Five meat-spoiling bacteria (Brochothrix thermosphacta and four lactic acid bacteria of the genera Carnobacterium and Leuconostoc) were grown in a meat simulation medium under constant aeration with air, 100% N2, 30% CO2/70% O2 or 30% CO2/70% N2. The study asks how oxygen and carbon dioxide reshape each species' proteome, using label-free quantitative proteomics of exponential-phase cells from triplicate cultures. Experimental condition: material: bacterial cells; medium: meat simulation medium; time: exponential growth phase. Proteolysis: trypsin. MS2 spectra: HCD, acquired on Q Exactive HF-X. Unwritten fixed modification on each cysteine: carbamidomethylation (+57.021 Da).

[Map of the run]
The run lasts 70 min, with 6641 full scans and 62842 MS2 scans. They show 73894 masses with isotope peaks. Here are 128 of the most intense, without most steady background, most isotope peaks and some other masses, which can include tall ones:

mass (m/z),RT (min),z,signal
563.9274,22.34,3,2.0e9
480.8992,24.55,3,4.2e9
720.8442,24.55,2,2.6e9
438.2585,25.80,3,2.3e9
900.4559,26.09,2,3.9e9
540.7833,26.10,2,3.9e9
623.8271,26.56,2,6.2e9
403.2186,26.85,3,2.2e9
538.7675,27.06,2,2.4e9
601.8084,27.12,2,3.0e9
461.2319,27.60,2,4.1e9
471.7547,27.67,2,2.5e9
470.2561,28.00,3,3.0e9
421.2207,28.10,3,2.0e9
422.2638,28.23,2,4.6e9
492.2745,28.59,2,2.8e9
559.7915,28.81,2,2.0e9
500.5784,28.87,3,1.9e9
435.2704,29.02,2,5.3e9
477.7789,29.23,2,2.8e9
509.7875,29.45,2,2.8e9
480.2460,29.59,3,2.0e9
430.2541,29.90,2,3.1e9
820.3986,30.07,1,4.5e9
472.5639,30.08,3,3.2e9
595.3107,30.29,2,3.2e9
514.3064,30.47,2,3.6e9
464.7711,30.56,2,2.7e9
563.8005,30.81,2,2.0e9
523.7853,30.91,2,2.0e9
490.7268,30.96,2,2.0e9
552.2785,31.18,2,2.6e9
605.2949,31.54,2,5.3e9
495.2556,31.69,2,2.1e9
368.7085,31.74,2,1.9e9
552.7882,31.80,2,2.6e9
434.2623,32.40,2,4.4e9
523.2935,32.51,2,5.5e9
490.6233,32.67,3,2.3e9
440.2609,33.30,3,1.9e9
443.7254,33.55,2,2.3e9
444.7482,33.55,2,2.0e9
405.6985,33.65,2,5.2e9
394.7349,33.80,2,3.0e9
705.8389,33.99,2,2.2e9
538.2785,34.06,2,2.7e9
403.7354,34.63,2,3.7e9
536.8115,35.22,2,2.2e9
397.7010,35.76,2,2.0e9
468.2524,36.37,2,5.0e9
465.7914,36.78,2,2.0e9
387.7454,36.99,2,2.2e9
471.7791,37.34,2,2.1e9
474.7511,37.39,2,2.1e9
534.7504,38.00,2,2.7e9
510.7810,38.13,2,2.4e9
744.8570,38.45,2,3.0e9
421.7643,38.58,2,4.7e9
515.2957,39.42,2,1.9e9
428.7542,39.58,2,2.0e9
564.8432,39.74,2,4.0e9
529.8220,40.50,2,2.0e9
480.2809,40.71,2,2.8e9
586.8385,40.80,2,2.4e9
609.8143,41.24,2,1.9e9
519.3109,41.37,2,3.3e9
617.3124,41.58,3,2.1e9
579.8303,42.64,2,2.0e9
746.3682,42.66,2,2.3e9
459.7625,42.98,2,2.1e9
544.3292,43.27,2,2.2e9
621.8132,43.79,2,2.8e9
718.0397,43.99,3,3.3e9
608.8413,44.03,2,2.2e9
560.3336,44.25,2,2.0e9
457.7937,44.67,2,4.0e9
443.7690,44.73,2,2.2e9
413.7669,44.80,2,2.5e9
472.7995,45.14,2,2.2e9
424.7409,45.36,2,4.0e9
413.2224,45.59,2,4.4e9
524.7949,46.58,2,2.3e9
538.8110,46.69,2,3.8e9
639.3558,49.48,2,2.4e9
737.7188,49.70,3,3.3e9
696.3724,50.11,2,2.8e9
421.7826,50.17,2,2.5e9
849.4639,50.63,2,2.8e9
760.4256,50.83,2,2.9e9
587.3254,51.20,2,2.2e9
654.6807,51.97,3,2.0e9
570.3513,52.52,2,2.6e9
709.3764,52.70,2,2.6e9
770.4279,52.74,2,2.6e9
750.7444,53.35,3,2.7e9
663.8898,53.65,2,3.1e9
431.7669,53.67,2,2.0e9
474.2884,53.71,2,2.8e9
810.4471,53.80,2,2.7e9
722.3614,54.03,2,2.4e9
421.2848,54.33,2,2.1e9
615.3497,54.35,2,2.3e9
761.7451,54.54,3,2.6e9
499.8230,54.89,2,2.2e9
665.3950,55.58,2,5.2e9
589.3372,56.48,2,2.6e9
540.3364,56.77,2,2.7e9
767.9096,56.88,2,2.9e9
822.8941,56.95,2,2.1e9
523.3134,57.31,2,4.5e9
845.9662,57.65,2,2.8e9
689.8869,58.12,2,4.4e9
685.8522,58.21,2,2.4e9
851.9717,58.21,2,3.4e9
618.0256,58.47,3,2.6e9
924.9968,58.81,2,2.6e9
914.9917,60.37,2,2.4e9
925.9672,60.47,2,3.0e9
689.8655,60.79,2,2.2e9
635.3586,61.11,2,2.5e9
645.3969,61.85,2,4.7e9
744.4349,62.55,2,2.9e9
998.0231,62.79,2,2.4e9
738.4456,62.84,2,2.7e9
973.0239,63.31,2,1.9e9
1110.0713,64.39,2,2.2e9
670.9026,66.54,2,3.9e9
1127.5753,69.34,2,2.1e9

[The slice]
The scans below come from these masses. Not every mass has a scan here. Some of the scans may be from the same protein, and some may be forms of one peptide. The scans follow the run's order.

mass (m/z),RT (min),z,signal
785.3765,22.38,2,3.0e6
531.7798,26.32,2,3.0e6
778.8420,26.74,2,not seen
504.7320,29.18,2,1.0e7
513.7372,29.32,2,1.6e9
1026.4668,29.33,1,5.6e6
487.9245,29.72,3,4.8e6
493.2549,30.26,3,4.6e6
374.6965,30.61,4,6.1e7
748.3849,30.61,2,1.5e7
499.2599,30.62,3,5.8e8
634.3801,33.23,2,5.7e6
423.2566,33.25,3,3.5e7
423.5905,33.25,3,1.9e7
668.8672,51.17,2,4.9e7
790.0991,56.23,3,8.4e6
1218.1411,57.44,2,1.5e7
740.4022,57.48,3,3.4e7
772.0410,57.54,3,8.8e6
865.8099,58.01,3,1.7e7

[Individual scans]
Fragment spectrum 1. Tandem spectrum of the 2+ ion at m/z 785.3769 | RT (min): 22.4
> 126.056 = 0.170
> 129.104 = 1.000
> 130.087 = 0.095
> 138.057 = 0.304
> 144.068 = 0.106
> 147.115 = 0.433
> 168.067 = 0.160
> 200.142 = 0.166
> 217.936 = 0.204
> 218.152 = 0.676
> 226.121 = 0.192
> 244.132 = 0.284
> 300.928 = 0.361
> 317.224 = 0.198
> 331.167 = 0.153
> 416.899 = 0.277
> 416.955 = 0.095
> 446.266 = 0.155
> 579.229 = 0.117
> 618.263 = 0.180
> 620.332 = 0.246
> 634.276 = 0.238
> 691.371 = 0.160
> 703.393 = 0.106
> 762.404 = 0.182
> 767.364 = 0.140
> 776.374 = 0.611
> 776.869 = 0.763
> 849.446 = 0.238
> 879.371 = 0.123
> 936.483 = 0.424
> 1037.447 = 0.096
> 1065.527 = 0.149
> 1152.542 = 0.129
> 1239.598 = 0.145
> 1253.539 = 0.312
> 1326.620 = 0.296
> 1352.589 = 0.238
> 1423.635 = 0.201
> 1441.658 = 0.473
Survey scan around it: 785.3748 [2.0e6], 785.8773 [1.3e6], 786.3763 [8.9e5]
What each peak is:
m/z 147.115: y1
m/z 218.152: y2
m/z 317.224: y3
m/z 446.266: y4
m/z 620.332: y6
m/z 691.371: y7
m/z 762.404: y8
m/z 849.446: y9
m/z 936.483: y10
m/z 1065.527: y11
m/z 1152.542: y12
m/z 1239.598: y13
m/z 1326.620: y14
m/z 1441.658: y15
m/z 244.132: b2
m/z 331.167: b3
m/z 634.276: b6
m/z 879.371: b9
m/z 1037.447: b11
m/z 1253.539: b13
m/z 1352.589: b14
m/z 1423.635: b15
m/z 129.104: y1-H2O
m/z 130.087: y1-NH3
m/z 200.142: y2-H2O
m/z 226.121: b2-H2O
m/z 618.263: b13-H2O²⁺
m/z 776.374: precursor-H2O²⁺
m/z 776.869: precursor-NH3²⁺
Possible sequences:
1. KDSSSESSAASSEVAK (99%)
Source protein: Extracellular electron transfer flavoprotein PplA (pplA, A0AAW9K6Z1)

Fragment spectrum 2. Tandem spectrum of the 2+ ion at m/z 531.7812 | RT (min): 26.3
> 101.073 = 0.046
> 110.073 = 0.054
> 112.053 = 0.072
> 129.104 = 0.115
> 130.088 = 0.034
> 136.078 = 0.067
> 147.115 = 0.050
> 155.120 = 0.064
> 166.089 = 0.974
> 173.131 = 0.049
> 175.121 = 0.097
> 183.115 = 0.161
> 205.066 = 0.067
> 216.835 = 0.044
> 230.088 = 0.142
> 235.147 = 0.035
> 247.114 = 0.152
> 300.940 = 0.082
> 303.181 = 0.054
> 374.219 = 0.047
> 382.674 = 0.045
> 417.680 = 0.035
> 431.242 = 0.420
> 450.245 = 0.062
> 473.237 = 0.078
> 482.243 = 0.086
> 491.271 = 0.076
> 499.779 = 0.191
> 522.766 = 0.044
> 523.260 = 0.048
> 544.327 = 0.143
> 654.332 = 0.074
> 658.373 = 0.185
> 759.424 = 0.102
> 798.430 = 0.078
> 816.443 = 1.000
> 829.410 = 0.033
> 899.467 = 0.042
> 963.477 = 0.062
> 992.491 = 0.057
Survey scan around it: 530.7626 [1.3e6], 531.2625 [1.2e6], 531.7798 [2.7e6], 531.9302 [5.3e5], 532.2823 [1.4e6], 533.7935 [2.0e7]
What each peak is:
m/z 175.121: y1
m/z 303.181: y2
m/z 374.219: y3
m/z 431.242: y4
m/z 544.327: y5
m/z 658.373: y6
m/z 759.424: y7
m/z 816.443: y8
m/z 963.477: y9
m/z 482.243: y9²⁺
m/z 247.114: b2
m/z 798.430: y8-H2O
m/z 450.245: y9-CH4SO²⁺
m/z 473.237: y9-H2O²⁺
m/z 183.115: b2-CH4SO
m/z 499.779: precursor-CH4SO²⁺
m/z 523.260: precursor-NH3²⁺
m/z 205.066: M(+15.99)G internal
m/z 101.073: imm. Q
Possible sequences:
1. VM(+15.99)GTNLGAQR (99%)
Source protein: GNAT family N-acetyltransferase (RAK27_12330, A0AAW9K860)

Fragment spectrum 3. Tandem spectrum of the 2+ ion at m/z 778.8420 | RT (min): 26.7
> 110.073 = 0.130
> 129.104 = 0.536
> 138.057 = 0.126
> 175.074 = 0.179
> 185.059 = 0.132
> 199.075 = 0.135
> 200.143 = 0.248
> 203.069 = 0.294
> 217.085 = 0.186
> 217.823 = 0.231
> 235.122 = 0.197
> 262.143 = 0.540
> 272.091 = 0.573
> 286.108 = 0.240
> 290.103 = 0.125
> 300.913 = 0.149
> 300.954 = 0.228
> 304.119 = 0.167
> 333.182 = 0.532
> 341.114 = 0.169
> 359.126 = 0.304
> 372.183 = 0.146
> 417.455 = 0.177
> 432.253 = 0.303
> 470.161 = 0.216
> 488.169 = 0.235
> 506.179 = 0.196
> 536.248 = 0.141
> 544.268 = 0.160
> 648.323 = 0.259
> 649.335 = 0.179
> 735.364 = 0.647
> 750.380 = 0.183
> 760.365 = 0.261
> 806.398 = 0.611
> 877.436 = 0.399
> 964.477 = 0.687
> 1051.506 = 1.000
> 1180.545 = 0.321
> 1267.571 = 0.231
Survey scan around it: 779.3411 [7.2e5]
What each peak is:
m/z 262.143: y2
m/z 333.182: y3
m/z 432.253: y4
m/z 648.323: y6
m/z 735.364: y7
m/z 806.398: y8
m/z 877.436: y9
m/z 964.477: y10
m/z 1051.506: y11
m/z 1180.545: y12
m/z 1267.571: y13
m/z 203.069: b2
m/z 290.103: b3
m/z 506.179: b5
m/z 544.268: y5-NH3
m/z 185.059: b2-H2O
m/z 272.091: b3-H2O
m/z 359.126: b4-H2O
m/z 488.169: b5-H2O
m/z 175.074: a2
m/z 199.075: SE-H2O internal
m/z 200.143: AK internal
m/z 217.085: SE internal
m/z 286.108: SSE-H2O internal
m/z 304.119: SSE internal
Possible sequences:
1. DSSSESSAASSEVAKD (99%)
Source protein: Extracellular electron transfer flavoprotein PplA (pplA, A0AAW9K6Z1)

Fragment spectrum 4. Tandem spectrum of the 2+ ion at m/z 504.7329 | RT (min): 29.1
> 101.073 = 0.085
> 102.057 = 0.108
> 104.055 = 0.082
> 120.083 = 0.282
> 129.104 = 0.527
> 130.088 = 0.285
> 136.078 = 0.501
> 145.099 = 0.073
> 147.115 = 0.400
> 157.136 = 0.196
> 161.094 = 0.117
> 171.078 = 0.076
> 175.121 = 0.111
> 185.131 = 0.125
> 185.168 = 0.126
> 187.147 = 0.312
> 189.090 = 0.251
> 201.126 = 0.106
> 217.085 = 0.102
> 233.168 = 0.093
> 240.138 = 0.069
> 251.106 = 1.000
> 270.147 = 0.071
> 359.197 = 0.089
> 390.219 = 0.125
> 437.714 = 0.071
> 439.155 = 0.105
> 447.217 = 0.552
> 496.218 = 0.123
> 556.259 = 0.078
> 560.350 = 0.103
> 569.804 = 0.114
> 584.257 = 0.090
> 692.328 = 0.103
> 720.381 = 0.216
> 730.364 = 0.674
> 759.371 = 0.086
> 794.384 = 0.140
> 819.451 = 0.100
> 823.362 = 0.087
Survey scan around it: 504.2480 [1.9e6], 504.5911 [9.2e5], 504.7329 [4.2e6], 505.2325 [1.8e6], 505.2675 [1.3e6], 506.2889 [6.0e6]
What each peak is:
m/z 147.115: y1
m/z 390.219: y3
m/z 730.364: y6
m/z 447.217: y7²⁺
m/z 130.088: y1-NH3
m/z 251.106: a2
m/z 496.218: precursor-NH3²⁺
m/z 136.078: imm. Y
Possible sequences:
1. DYDD(-18.01)KGWK (45%)
2. DYD(-18.01)DKGWK (40%)
Source protein: Extracellular electron transfer flavoprotein PplA (pplA, A0AAW9K6Z1)

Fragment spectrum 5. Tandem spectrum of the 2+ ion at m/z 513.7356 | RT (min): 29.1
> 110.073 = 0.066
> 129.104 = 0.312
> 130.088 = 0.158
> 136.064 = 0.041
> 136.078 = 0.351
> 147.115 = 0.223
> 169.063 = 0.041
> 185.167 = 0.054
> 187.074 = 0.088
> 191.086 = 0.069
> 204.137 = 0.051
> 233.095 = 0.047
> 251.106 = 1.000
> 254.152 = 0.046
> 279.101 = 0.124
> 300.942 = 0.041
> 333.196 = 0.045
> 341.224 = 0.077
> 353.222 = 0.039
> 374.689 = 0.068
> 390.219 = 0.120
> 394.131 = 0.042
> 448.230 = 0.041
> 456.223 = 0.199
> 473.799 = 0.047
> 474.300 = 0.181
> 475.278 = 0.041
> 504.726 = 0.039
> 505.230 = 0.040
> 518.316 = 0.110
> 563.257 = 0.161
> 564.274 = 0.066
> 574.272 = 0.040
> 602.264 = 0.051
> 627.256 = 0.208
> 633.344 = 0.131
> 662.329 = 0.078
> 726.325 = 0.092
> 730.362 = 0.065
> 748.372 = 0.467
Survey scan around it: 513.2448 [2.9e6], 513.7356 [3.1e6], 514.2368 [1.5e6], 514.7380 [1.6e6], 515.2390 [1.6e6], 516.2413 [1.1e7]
What each peak is:
m/z 147.115: y1
m/z 333.196: y2
m/z 390.219: y3
m/z 518.316: y4
m/z 633.344: y5
m/z 748.372: y6
m/z 374.689: y6²⁺
m/z 456.223: y7²⁺
m/z 279.101: b2
m/z 394.131: b3
m/z 129.104: y1-H2O
m/z 130.088: y1-NH3
m/z 730.362: y6-H2O
m/z 251.106: a2
m/z 504.726: precursor-H2O²⁺
m/z 136.078: imm. Y
m/z 505.230: precursor-H2O²⁺ iso1
Possible sequences:
1. DYDDKGWK (99%)
Source protein: Extracellular electron transfer flavoprotein PplA (pplA, A0AAW9K6Z1)

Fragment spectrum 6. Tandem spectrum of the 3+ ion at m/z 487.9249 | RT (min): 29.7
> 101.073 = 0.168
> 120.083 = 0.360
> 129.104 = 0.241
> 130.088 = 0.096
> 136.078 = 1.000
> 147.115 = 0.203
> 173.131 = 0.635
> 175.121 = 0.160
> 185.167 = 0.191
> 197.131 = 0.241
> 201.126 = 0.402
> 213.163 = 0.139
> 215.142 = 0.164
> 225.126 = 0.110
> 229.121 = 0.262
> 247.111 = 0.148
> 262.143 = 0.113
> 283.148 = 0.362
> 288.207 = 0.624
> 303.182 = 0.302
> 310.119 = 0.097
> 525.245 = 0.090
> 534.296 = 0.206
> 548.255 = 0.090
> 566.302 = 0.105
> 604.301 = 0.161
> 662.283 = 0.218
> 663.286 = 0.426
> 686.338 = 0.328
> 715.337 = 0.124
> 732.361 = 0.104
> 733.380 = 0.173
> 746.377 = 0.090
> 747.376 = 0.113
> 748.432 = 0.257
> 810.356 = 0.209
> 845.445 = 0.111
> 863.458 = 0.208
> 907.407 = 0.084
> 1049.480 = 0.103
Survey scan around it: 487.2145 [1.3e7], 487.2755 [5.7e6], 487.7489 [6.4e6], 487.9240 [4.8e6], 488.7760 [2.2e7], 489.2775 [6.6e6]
What each peak is:
m/z 147.115: y1
m/z 747.376: y7
m/z 907.407: y8
m/z 1049.480: y10
m/z 525.245: y10²⁺
m/z 201.126: b2
m/z 129.104: y1-H2O
m/z 130.088: y1-NH3
m/z 173.131: a2
Possible sequences:
1. TVVLAACGGNEDKK (90%)
Source protein: Extracellular electron transfer flavoprotein PplA (pplA, A0AAW9K6Z1)

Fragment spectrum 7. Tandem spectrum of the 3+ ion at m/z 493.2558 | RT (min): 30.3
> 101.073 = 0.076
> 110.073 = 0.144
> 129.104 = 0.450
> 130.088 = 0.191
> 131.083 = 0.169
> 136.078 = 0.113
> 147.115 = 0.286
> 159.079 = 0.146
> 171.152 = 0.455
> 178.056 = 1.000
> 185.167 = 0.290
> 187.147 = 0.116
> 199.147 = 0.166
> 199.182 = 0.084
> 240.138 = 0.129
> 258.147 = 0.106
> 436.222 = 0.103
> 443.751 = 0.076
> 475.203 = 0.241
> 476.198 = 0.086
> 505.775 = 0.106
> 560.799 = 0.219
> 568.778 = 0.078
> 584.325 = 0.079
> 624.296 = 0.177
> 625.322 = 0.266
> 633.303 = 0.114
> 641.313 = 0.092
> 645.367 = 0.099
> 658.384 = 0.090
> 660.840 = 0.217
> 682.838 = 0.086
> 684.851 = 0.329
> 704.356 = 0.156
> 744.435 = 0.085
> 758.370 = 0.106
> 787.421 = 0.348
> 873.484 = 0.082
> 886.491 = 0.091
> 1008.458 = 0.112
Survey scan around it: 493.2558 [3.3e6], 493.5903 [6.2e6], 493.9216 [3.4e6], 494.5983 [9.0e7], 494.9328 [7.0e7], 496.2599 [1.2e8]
What each peak is:
m/z 147.115: y1
m/z 1008.458: y8
m/z 568.778: y9²⁺
m/z 633.303: y10²⁺
m/z 682.838: y11²⁺
m/z 129.104: y1-H2O
m/z 130.088: y1-NH3
m/z 624.296: y10-H2O²⁺
m/z 185.167: a2
m/z 136.078: imm. Y
Possible sequences:
1. LVEKDYDD(-18.01)KGWK (15%)
2. LVEKDYD(-18.01)DKGWK (10%)
3. LVEKD(-18.01)YDDKGWK (10%)
Source protein: Extracellular electron transfer flavoprotein PplA (pplA, A0AAW9K6Z1), if the peptide is right

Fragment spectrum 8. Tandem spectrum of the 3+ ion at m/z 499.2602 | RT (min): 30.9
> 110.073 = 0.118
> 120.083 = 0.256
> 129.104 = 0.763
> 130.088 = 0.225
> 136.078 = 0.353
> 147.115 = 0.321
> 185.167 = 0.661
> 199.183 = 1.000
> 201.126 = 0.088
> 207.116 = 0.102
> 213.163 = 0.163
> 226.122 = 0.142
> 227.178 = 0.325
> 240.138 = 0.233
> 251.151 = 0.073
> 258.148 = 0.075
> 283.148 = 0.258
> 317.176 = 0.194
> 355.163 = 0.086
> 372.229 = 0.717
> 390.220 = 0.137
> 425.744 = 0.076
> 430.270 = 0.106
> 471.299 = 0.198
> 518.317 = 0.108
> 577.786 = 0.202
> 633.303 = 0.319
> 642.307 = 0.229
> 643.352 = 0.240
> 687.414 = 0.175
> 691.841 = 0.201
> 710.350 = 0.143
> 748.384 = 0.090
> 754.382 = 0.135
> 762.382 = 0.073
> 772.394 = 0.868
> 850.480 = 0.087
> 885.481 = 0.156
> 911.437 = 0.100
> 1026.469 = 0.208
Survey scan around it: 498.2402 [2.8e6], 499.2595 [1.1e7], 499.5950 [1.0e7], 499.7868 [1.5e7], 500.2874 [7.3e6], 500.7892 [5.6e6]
Relative to scan 5, this peptide measures about 469.30 Da heavier. The peaks in common include scan 5's y1, y3 and y4.
What each peak is:
m/z 147.115: y1
m/z 390.220: y3
m/z 518.317: y4
m/z 317.176: y5²⁺
m/z 911.437: y7
m/z 1026.469: y8
m/z 577.786: y9²⁺
m/z 642.307: y10²⁺
m/z 691.841: y11²⁺
m/z 213.163: b2
m/z 129.104: y1-H2O
m/z 130.088: y1-NH3
m/z 251.151: y4-NH3²⁺
m/z 633.303: y10-H2O²⁺
m/z 185.167: a2
m/z 748.384: precursor²⁺
m/z 136.078: imm. Y
Possible sequences:
1. LVEKDYDDKGWK (99%)
Source protein: Extracellular electron transfer flavoprotein PplA (pplA, A0AAW9K6Z1)

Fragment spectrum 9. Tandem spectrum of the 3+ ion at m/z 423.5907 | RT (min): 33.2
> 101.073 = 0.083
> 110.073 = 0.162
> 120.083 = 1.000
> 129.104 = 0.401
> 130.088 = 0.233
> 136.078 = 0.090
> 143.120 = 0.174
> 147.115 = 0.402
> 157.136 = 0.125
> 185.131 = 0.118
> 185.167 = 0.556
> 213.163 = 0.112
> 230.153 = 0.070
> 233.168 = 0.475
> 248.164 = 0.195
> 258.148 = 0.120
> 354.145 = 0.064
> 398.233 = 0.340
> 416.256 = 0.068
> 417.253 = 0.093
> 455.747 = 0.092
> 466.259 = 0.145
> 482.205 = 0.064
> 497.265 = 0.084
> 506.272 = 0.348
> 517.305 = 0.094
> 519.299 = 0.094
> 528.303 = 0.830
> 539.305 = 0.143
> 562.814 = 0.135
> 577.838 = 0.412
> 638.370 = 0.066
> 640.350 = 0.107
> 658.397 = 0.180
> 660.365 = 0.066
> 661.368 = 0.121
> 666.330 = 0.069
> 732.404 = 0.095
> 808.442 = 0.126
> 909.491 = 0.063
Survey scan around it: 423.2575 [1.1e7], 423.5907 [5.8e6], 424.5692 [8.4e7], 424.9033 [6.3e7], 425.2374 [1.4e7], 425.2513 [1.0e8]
What each peak is:
m/z 147.115: y1
m/z 248.164: y2
m/z 416.256: y4
m/z 517.305: y5
m/z 528.303: y10²⁺
m/z 577.838: y11²⁺
m/z 213.163: b2
m/z 129.104: y1-H2O
m/z 130.088: y1-NH3
m/z 230.153: y2-H2O
m/z 519.299: y10-H2O²⁺
m/z 185.167: a2
m/z 417.253: precursor-H2O³⁺
Possible sequences:
1. IVGIRPDTPATK isolated at M+1 (99%)
Source protein: Topological determinant of cell division (RAK27_08890, A0AAW9K690)

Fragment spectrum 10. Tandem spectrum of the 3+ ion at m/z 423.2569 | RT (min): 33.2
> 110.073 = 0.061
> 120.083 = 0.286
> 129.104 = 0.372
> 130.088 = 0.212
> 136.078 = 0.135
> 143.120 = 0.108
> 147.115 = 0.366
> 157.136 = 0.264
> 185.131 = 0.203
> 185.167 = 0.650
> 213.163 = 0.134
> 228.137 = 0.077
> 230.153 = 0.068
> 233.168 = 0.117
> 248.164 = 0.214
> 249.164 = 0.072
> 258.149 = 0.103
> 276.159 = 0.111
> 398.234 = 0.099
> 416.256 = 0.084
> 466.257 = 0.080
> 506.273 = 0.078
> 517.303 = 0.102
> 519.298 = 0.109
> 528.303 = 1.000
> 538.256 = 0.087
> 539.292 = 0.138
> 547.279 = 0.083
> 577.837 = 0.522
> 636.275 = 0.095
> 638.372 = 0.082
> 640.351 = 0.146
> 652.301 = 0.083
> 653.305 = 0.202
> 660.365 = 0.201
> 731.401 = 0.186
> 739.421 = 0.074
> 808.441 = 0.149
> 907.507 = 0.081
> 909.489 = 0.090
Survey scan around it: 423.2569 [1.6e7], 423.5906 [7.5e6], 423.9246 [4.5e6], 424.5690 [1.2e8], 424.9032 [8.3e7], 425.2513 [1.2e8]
What each peak is:
m/z 147.115: y1
m/z 248.164: y2
m/z 416.256: y4
m/z 517.303: y5
m/z 528.303: y10²⁺
m/z 577.837: y11²⁺
m/z 213.163: b2
m/z 129.104: y1-H2O
m/z 130.088: y1-NH3
m/z 230.153: y2-H2O
m/z 519.298: y10-H2O²⁺
m/z 185.167: a2
Possible sequences:
1. IVGIRPDTPATK (99%)
Source protein: Topological determinant of cell division (RAK27_08890, A0AAW9K690)

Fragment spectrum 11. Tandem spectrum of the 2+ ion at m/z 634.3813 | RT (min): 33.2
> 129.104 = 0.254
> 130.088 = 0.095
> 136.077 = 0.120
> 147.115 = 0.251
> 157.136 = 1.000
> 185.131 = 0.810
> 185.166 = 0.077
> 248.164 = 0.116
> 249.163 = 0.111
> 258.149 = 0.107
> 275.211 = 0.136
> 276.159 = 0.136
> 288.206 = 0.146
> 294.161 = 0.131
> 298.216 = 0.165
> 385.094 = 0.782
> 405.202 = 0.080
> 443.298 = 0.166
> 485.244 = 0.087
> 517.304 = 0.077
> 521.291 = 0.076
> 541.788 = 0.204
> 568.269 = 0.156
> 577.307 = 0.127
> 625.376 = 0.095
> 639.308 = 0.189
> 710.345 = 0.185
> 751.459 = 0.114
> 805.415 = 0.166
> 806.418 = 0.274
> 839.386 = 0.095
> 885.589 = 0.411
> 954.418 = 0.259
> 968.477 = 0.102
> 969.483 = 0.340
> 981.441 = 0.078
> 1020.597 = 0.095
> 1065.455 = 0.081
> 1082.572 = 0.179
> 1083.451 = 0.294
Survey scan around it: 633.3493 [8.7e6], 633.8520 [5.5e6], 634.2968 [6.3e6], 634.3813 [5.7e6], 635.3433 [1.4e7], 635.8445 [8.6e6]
Same neutral mass as scan 10, at another charge and at about the same time. The peaks in common include scan 10's y1, y2 and y5.
What each peak is:
m/z 147.115: y1
m/z 248.164: y2
m/z 517.304: y5
m/z 751.459: b7
m/z 1020.597: b10
m/z 129.104: y1-H2O
m/z 130.088: y1-NH3
m/z 185.166: a2
m/z 625.376: precursor-H2O²⁺
Possible sequences:
1. IVGIRPDTPATK (90%)
Source protein: Topological determinant of cell division (RAK27_08890, A0AAW9K690)

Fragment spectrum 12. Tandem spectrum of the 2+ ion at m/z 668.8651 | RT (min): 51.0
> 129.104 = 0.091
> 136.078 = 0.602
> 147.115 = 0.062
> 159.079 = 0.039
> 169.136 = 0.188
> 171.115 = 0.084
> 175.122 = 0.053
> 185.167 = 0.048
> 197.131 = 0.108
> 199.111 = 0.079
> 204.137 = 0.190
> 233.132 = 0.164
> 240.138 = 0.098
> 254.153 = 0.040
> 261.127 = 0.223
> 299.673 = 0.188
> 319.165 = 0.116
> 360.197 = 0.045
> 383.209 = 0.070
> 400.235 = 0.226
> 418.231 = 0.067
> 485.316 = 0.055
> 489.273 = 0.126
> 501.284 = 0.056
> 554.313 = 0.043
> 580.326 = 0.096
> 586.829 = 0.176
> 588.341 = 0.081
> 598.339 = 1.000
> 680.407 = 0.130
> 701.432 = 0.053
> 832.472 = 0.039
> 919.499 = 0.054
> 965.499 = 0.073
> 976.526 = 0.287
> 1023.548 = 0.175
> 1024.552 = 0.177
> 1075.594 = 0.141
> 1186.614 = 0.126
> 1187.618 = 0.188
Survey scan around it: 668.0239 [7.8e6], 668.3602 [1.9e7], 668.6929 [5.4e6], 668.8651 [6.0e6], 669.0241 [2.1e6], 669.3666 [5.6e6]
What each peak is:
m/z 147.115: y1
m/z 204.137: y2
m/z 319.165: y3
m/z 418.231: y4
m/z 489.273: y5
m/z 588.341: y6
m/z 701.432: y7
m/z 832.472: y8
m/z 919.499: y9
m/z 976.526: y10
m/z 1075.594: y11
m/z 586.829: y12²⁺
m/z 261.127: b2
m/z 360.197: b3
m/z 129.104: y1-H2O
m/z 233.132: a2
m/z 169.136: PV-CO internal
m/z 171.115: VA internal
m/z 197.131: PV internal
m/z 254.153: PVG internal
m/z 136.078: imm. Y
Possible sequences:
1. YPVGSMLVAVDGK isolated at M+1 (99%)
Source protein: GNAT family N-acetyltransferase (RAK27_12330, A0AAW9K860)

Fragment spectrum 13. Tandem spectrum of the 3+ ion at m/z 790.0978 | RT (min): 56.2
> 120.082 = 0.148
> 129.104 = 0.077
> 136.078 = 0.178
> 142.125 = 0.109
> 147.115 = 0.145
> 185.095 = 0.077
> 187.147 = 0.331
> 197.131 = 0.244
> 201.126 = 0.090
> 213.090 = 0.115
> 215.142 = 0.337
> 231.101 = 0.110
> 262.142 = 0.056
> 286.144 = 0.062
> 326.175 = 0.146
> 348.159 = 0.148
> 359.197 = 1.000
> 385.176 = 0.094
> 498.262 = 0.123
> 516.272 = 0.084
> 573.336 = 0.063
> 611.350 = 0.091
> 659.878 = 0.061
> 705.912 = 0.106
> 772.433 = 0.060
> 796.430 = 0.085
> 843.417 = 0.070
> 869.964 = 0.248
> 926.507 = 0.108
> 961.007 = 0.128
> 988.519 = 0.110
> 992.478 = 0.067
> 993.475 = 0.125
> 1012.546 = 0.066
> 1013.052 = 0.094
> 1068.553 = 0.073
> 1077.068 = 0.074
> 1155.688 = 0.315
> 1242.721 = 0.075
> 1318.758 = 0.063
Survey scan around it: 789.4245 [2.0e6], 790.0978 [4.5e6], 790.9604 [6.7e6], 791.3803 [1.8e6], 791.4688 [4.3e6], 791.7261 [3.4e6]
What each peak is:
m/z 147.115: y1
m/z 262.142: y2
m/z 359.197: y3
m/z 573.336: y5
m/z 611.350: y11²⁺
m/z 1318.758: y12
m/z 659.878: y12²⁺
m/z 796.430: y15²⁺
m/z 869.964: y16²⁺
m/z 926.507: y17²⁺
m/z 1012.546: y19²⁺
m/z 1077.068: y20²⁺
m/z 215.142: b2
m/z 516.272: b5
m/z 129.104: y1-H2O
m/z 1068.553: y20-NH3²⁺
m/z 197.131: b2-H2O
m/z 326.175: b3-H2O
m/z 498.262: b5-H2O
m/z 187.147: a2
m/z 185.095: SP internal
m/z 201.126: VT internal
m/z 213.090: PD internal
m/z 231.101: TE internal
m/z 120.082: imm. F
m/z 1013.052: y19²⁺ iso1
Possible sequences:
1. LTETAIFADSPHELGIVTIPDK isolated at M+1 (99%)
Source protein: Topological determinant of cell division (RAK27_08890, A0AAW9K690)

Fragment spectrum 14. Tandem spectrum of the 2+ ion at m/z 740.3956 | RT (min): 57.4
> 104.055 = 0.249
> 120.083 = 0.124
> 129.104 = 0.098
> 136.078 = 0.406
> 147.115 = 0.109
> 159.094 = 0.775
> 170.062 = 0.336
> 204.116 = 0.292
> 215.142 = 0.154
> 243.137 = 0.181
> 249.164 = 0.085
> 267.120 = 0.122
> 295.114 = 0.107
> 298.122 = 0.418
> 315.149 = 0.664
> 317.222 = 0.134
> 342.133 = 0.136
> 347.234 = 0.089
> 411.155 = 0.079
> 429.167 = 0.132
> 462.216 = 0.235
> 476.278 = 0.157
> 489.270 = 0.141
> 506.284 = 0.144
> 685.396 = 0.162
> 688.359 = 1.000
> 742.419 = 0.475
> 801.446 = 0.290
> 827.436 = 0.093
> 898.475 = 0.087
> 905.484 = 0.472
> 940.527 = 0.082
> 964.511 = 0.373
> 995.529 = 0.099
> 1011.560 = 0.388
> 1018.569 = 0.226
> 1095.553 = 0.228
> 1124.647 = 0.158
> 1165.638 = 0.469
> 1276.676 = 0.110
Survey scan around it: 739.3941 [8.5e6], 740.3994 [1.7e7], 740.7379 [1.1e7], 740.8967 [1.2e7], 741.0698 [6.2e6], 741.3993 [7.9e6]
What each peak is:
m/z 147.115: y1
m/z 317.222: y3
m/z 489.270: y5
m/z 685.396: y7
m/z 742.419: y8
m/z 905.484: y9
m/z 1018.569: y10
m/z 1165.638: y11
m/z 315.149: b2
m/z 462.216: b3
m/z 129.104: y1-H2O
m/z 1276.676: y12-NH3
m/z 298.122: b2-NH3
m/z 120.083: imm. F
m/z 136.078: imm. Y
m/z 159.094: imm. W
Possible sequences:
1. WQFLYGPVGDGIK (99%)
Source protein: Topological determinant of cell division (RAK27_08890, A0AAW9K690)
Further peaks fit a co-eluting peptide: LENNKIDLAIMYLPDESIK (3+, m/z 740.40): b2 243.137, y3 347.234, y4 476.278, y6 688.359, y7 801.446, b7 827.436, b8 940.527, y8 964.511, b9 1011.560, y9 1095.553, b10 1124.647

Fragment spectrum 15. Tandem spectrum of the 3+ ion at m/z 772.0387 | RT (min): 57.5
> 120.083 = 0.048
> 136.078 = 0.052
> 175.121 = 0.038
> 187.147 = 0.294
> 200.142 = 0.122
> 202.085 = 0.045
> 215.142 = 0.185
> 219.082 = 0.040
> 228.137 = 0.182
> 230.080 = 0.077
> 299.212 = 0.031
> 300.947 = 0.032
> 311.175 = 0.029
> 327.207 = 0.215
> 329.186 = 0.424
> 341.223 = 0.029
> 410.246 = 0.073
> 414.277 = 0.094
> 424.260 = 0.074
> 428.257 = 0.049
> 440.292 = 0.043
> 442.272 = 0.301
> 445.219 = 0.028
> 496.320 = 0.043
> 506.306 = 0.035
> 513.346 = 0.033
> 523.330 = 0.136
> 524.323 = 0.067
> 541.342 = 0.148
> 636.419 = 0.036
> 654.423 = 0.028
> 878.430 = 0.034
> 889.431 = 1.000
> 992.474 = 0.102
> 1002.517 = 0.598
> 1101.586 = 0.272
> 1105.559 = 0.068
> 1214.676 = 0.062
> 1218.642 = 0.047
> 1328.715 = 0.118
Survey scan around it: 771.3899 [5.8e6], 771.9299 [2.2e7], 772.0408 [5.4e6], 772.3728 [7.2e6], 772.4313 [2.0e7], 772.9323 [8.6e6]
What each peak is:
m/z 878.430: y7
m/z 992.474: y8
m/z 1105.559: y9
m/z 1218.642: y10
m/z 230.080: b2
m/z 202.085: a2
m/z 120.083: imm. F
m/z 136.078: imm. Y
Possible sequences:
1. NDDEFYQALLINSAYCHLK (90%)
Source protein: Topological determinant of cell division (RAK27_08890, A0AAW9K690)

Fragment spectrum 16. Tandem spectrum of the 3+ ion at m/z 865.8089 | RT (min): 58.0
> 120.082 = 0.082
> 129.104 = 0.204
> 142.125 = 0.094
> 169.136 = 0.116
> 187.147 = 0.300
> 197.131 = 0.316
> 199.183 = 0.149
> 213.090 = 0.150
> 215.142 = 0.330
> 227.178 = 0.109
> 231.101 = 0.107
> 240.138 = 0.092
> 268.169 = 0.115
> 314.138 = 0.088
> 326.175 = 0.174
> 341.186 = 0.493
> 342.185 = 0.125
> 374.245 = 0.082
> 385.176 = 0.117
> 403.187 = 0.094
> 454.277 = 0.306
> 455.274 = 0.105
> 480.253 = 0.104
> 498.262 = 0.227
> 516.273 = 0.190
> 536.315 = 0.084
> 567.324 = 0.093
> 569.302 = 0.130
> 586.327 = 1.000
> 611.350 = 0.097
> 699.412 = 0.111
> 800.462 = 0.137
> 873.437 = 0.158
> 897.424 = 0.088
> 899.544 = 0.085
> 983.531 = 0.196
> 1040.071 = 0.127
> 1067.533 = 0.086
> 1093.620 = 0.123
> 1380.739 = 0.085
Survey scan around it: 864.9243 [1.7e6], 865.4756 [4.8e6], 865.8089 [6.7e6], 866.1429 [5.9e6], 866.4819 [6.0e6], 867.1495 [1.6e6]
What each peak is:
m/z 374.245: y3
m/z 586.327: y5
m/z 699.412: y6
m/z 800.462: y7
m/z 983.531: y18²⁺
m/z 1040.071: y19²⁺
m/z 215.142: b2
m/z 516.273: b5
m/z 569.302: y5-NH3
m/z 197.131: b2-H2O
m/z 326.175: b3-H2O
m/z 498.262: b5-H2O
m/z 611.350: b6-H2O
m/z 187.147: a2
m/z 213.090: PD internal
m/z 231.101: TE internal
m/z 341.186: PDK internal
m/z 403.187: TETA internal
m/z 120.082: imm. F
Possible sequences:
1. LTETAIFADSPHELGIVTIPDKIN isolated at M+1 (90%)
Source protein: Topological determinant of cell division (RAK27_08890, A0AAW9K690)

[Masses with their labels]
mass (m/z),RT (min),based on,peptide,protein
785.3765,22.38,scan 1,KDSSSESSAASSEVAK,pplA
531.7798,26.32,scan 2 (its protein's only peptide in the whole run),VM(+15.99)GTNLGAQR,GNAT family N-acetyltransferase (A0AAW9K860) (rests on one peptide)
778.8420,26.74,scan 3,DSSSESSAASSEVAKD,pplA
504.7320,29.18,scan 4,DYDD(-18.01)KGWK (site uncertain),pplA
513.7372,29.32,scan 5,DYDDKGWK,pplA
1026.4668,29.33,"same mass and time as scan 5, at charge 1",DYDDKGWK,pplA
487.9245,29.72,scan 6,TVVLAACGGNEDKK,pplA
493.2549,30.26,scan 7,LVEKDYDD(-18.01)KGWK (only a guess),"pplA, if the peptide is right"
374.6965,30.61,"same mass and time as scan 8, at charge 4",LVEKDYDDKGWK,pplA
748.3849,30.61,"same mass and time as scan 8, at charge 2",LVEKDYDDKGWK,pplA
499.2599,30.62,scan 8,LVEKDYDDKGWK,pplA
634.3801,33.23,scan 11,IVGIRPDTPATK,Topological determinant of cell division (A0AAW9K690)
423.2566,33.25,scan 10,IVGIRPDTPATK,Topological determinant of cell division (A0AAW9K690)
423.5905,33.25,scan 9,IVGIRPDTPATK isolated at M+1,Topological determinant of cell division (A0AAW9K690)
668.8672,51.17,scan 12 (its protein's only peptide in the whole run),YPVGSMLVAVDGK isolated at M+1,GNAT family N-acetyltransferase (A0AAW9K860) (rests on one peptide)
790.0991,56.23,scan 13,LTETAIFADSPHELGIVTIPDK isolated at M+1,Topological determinant of cell division (A0AAW9K690)
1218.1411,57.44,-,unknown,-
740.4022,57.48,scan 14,WQFLYGPVGDGIK,Topological determinant of cell division (A0AAW9K690)
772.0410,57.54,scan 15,NDDEFYQALLINSAYCHLK,Topological determinant of cell division (A0AAW9K690)
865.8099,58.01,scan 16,LTETAIFADSPHELGIVTIPDKIN isolated at M+1,Topological determinant of cell division (A0AAW9K690)

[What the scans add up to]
- Scans 1, 3, 4, 5, 6 and 8: 5 peptides of Extracellular electron transfer flavoprotein PplA (pplA, A0AAW9K6Z1). These scans cover residues 17-46 and 71-82 of its 312 residues. Scan 7 may belong here too.
- Scans 2 and 12: 2 peptides of GNAT family N-acetyltransferase (RAK27_12330, A0AAW9K860). These scans cover residues 45-57 and 117-126 of its 159 residues.
- Scans 9, 10, 11, 13, 14, 15 and 16: 5 peptides of Topological determinant of cell division (RAK27_08890, A0AAW9K690). These scans cover residues 303-327, 346-364 and 374-397 of its 397 residues.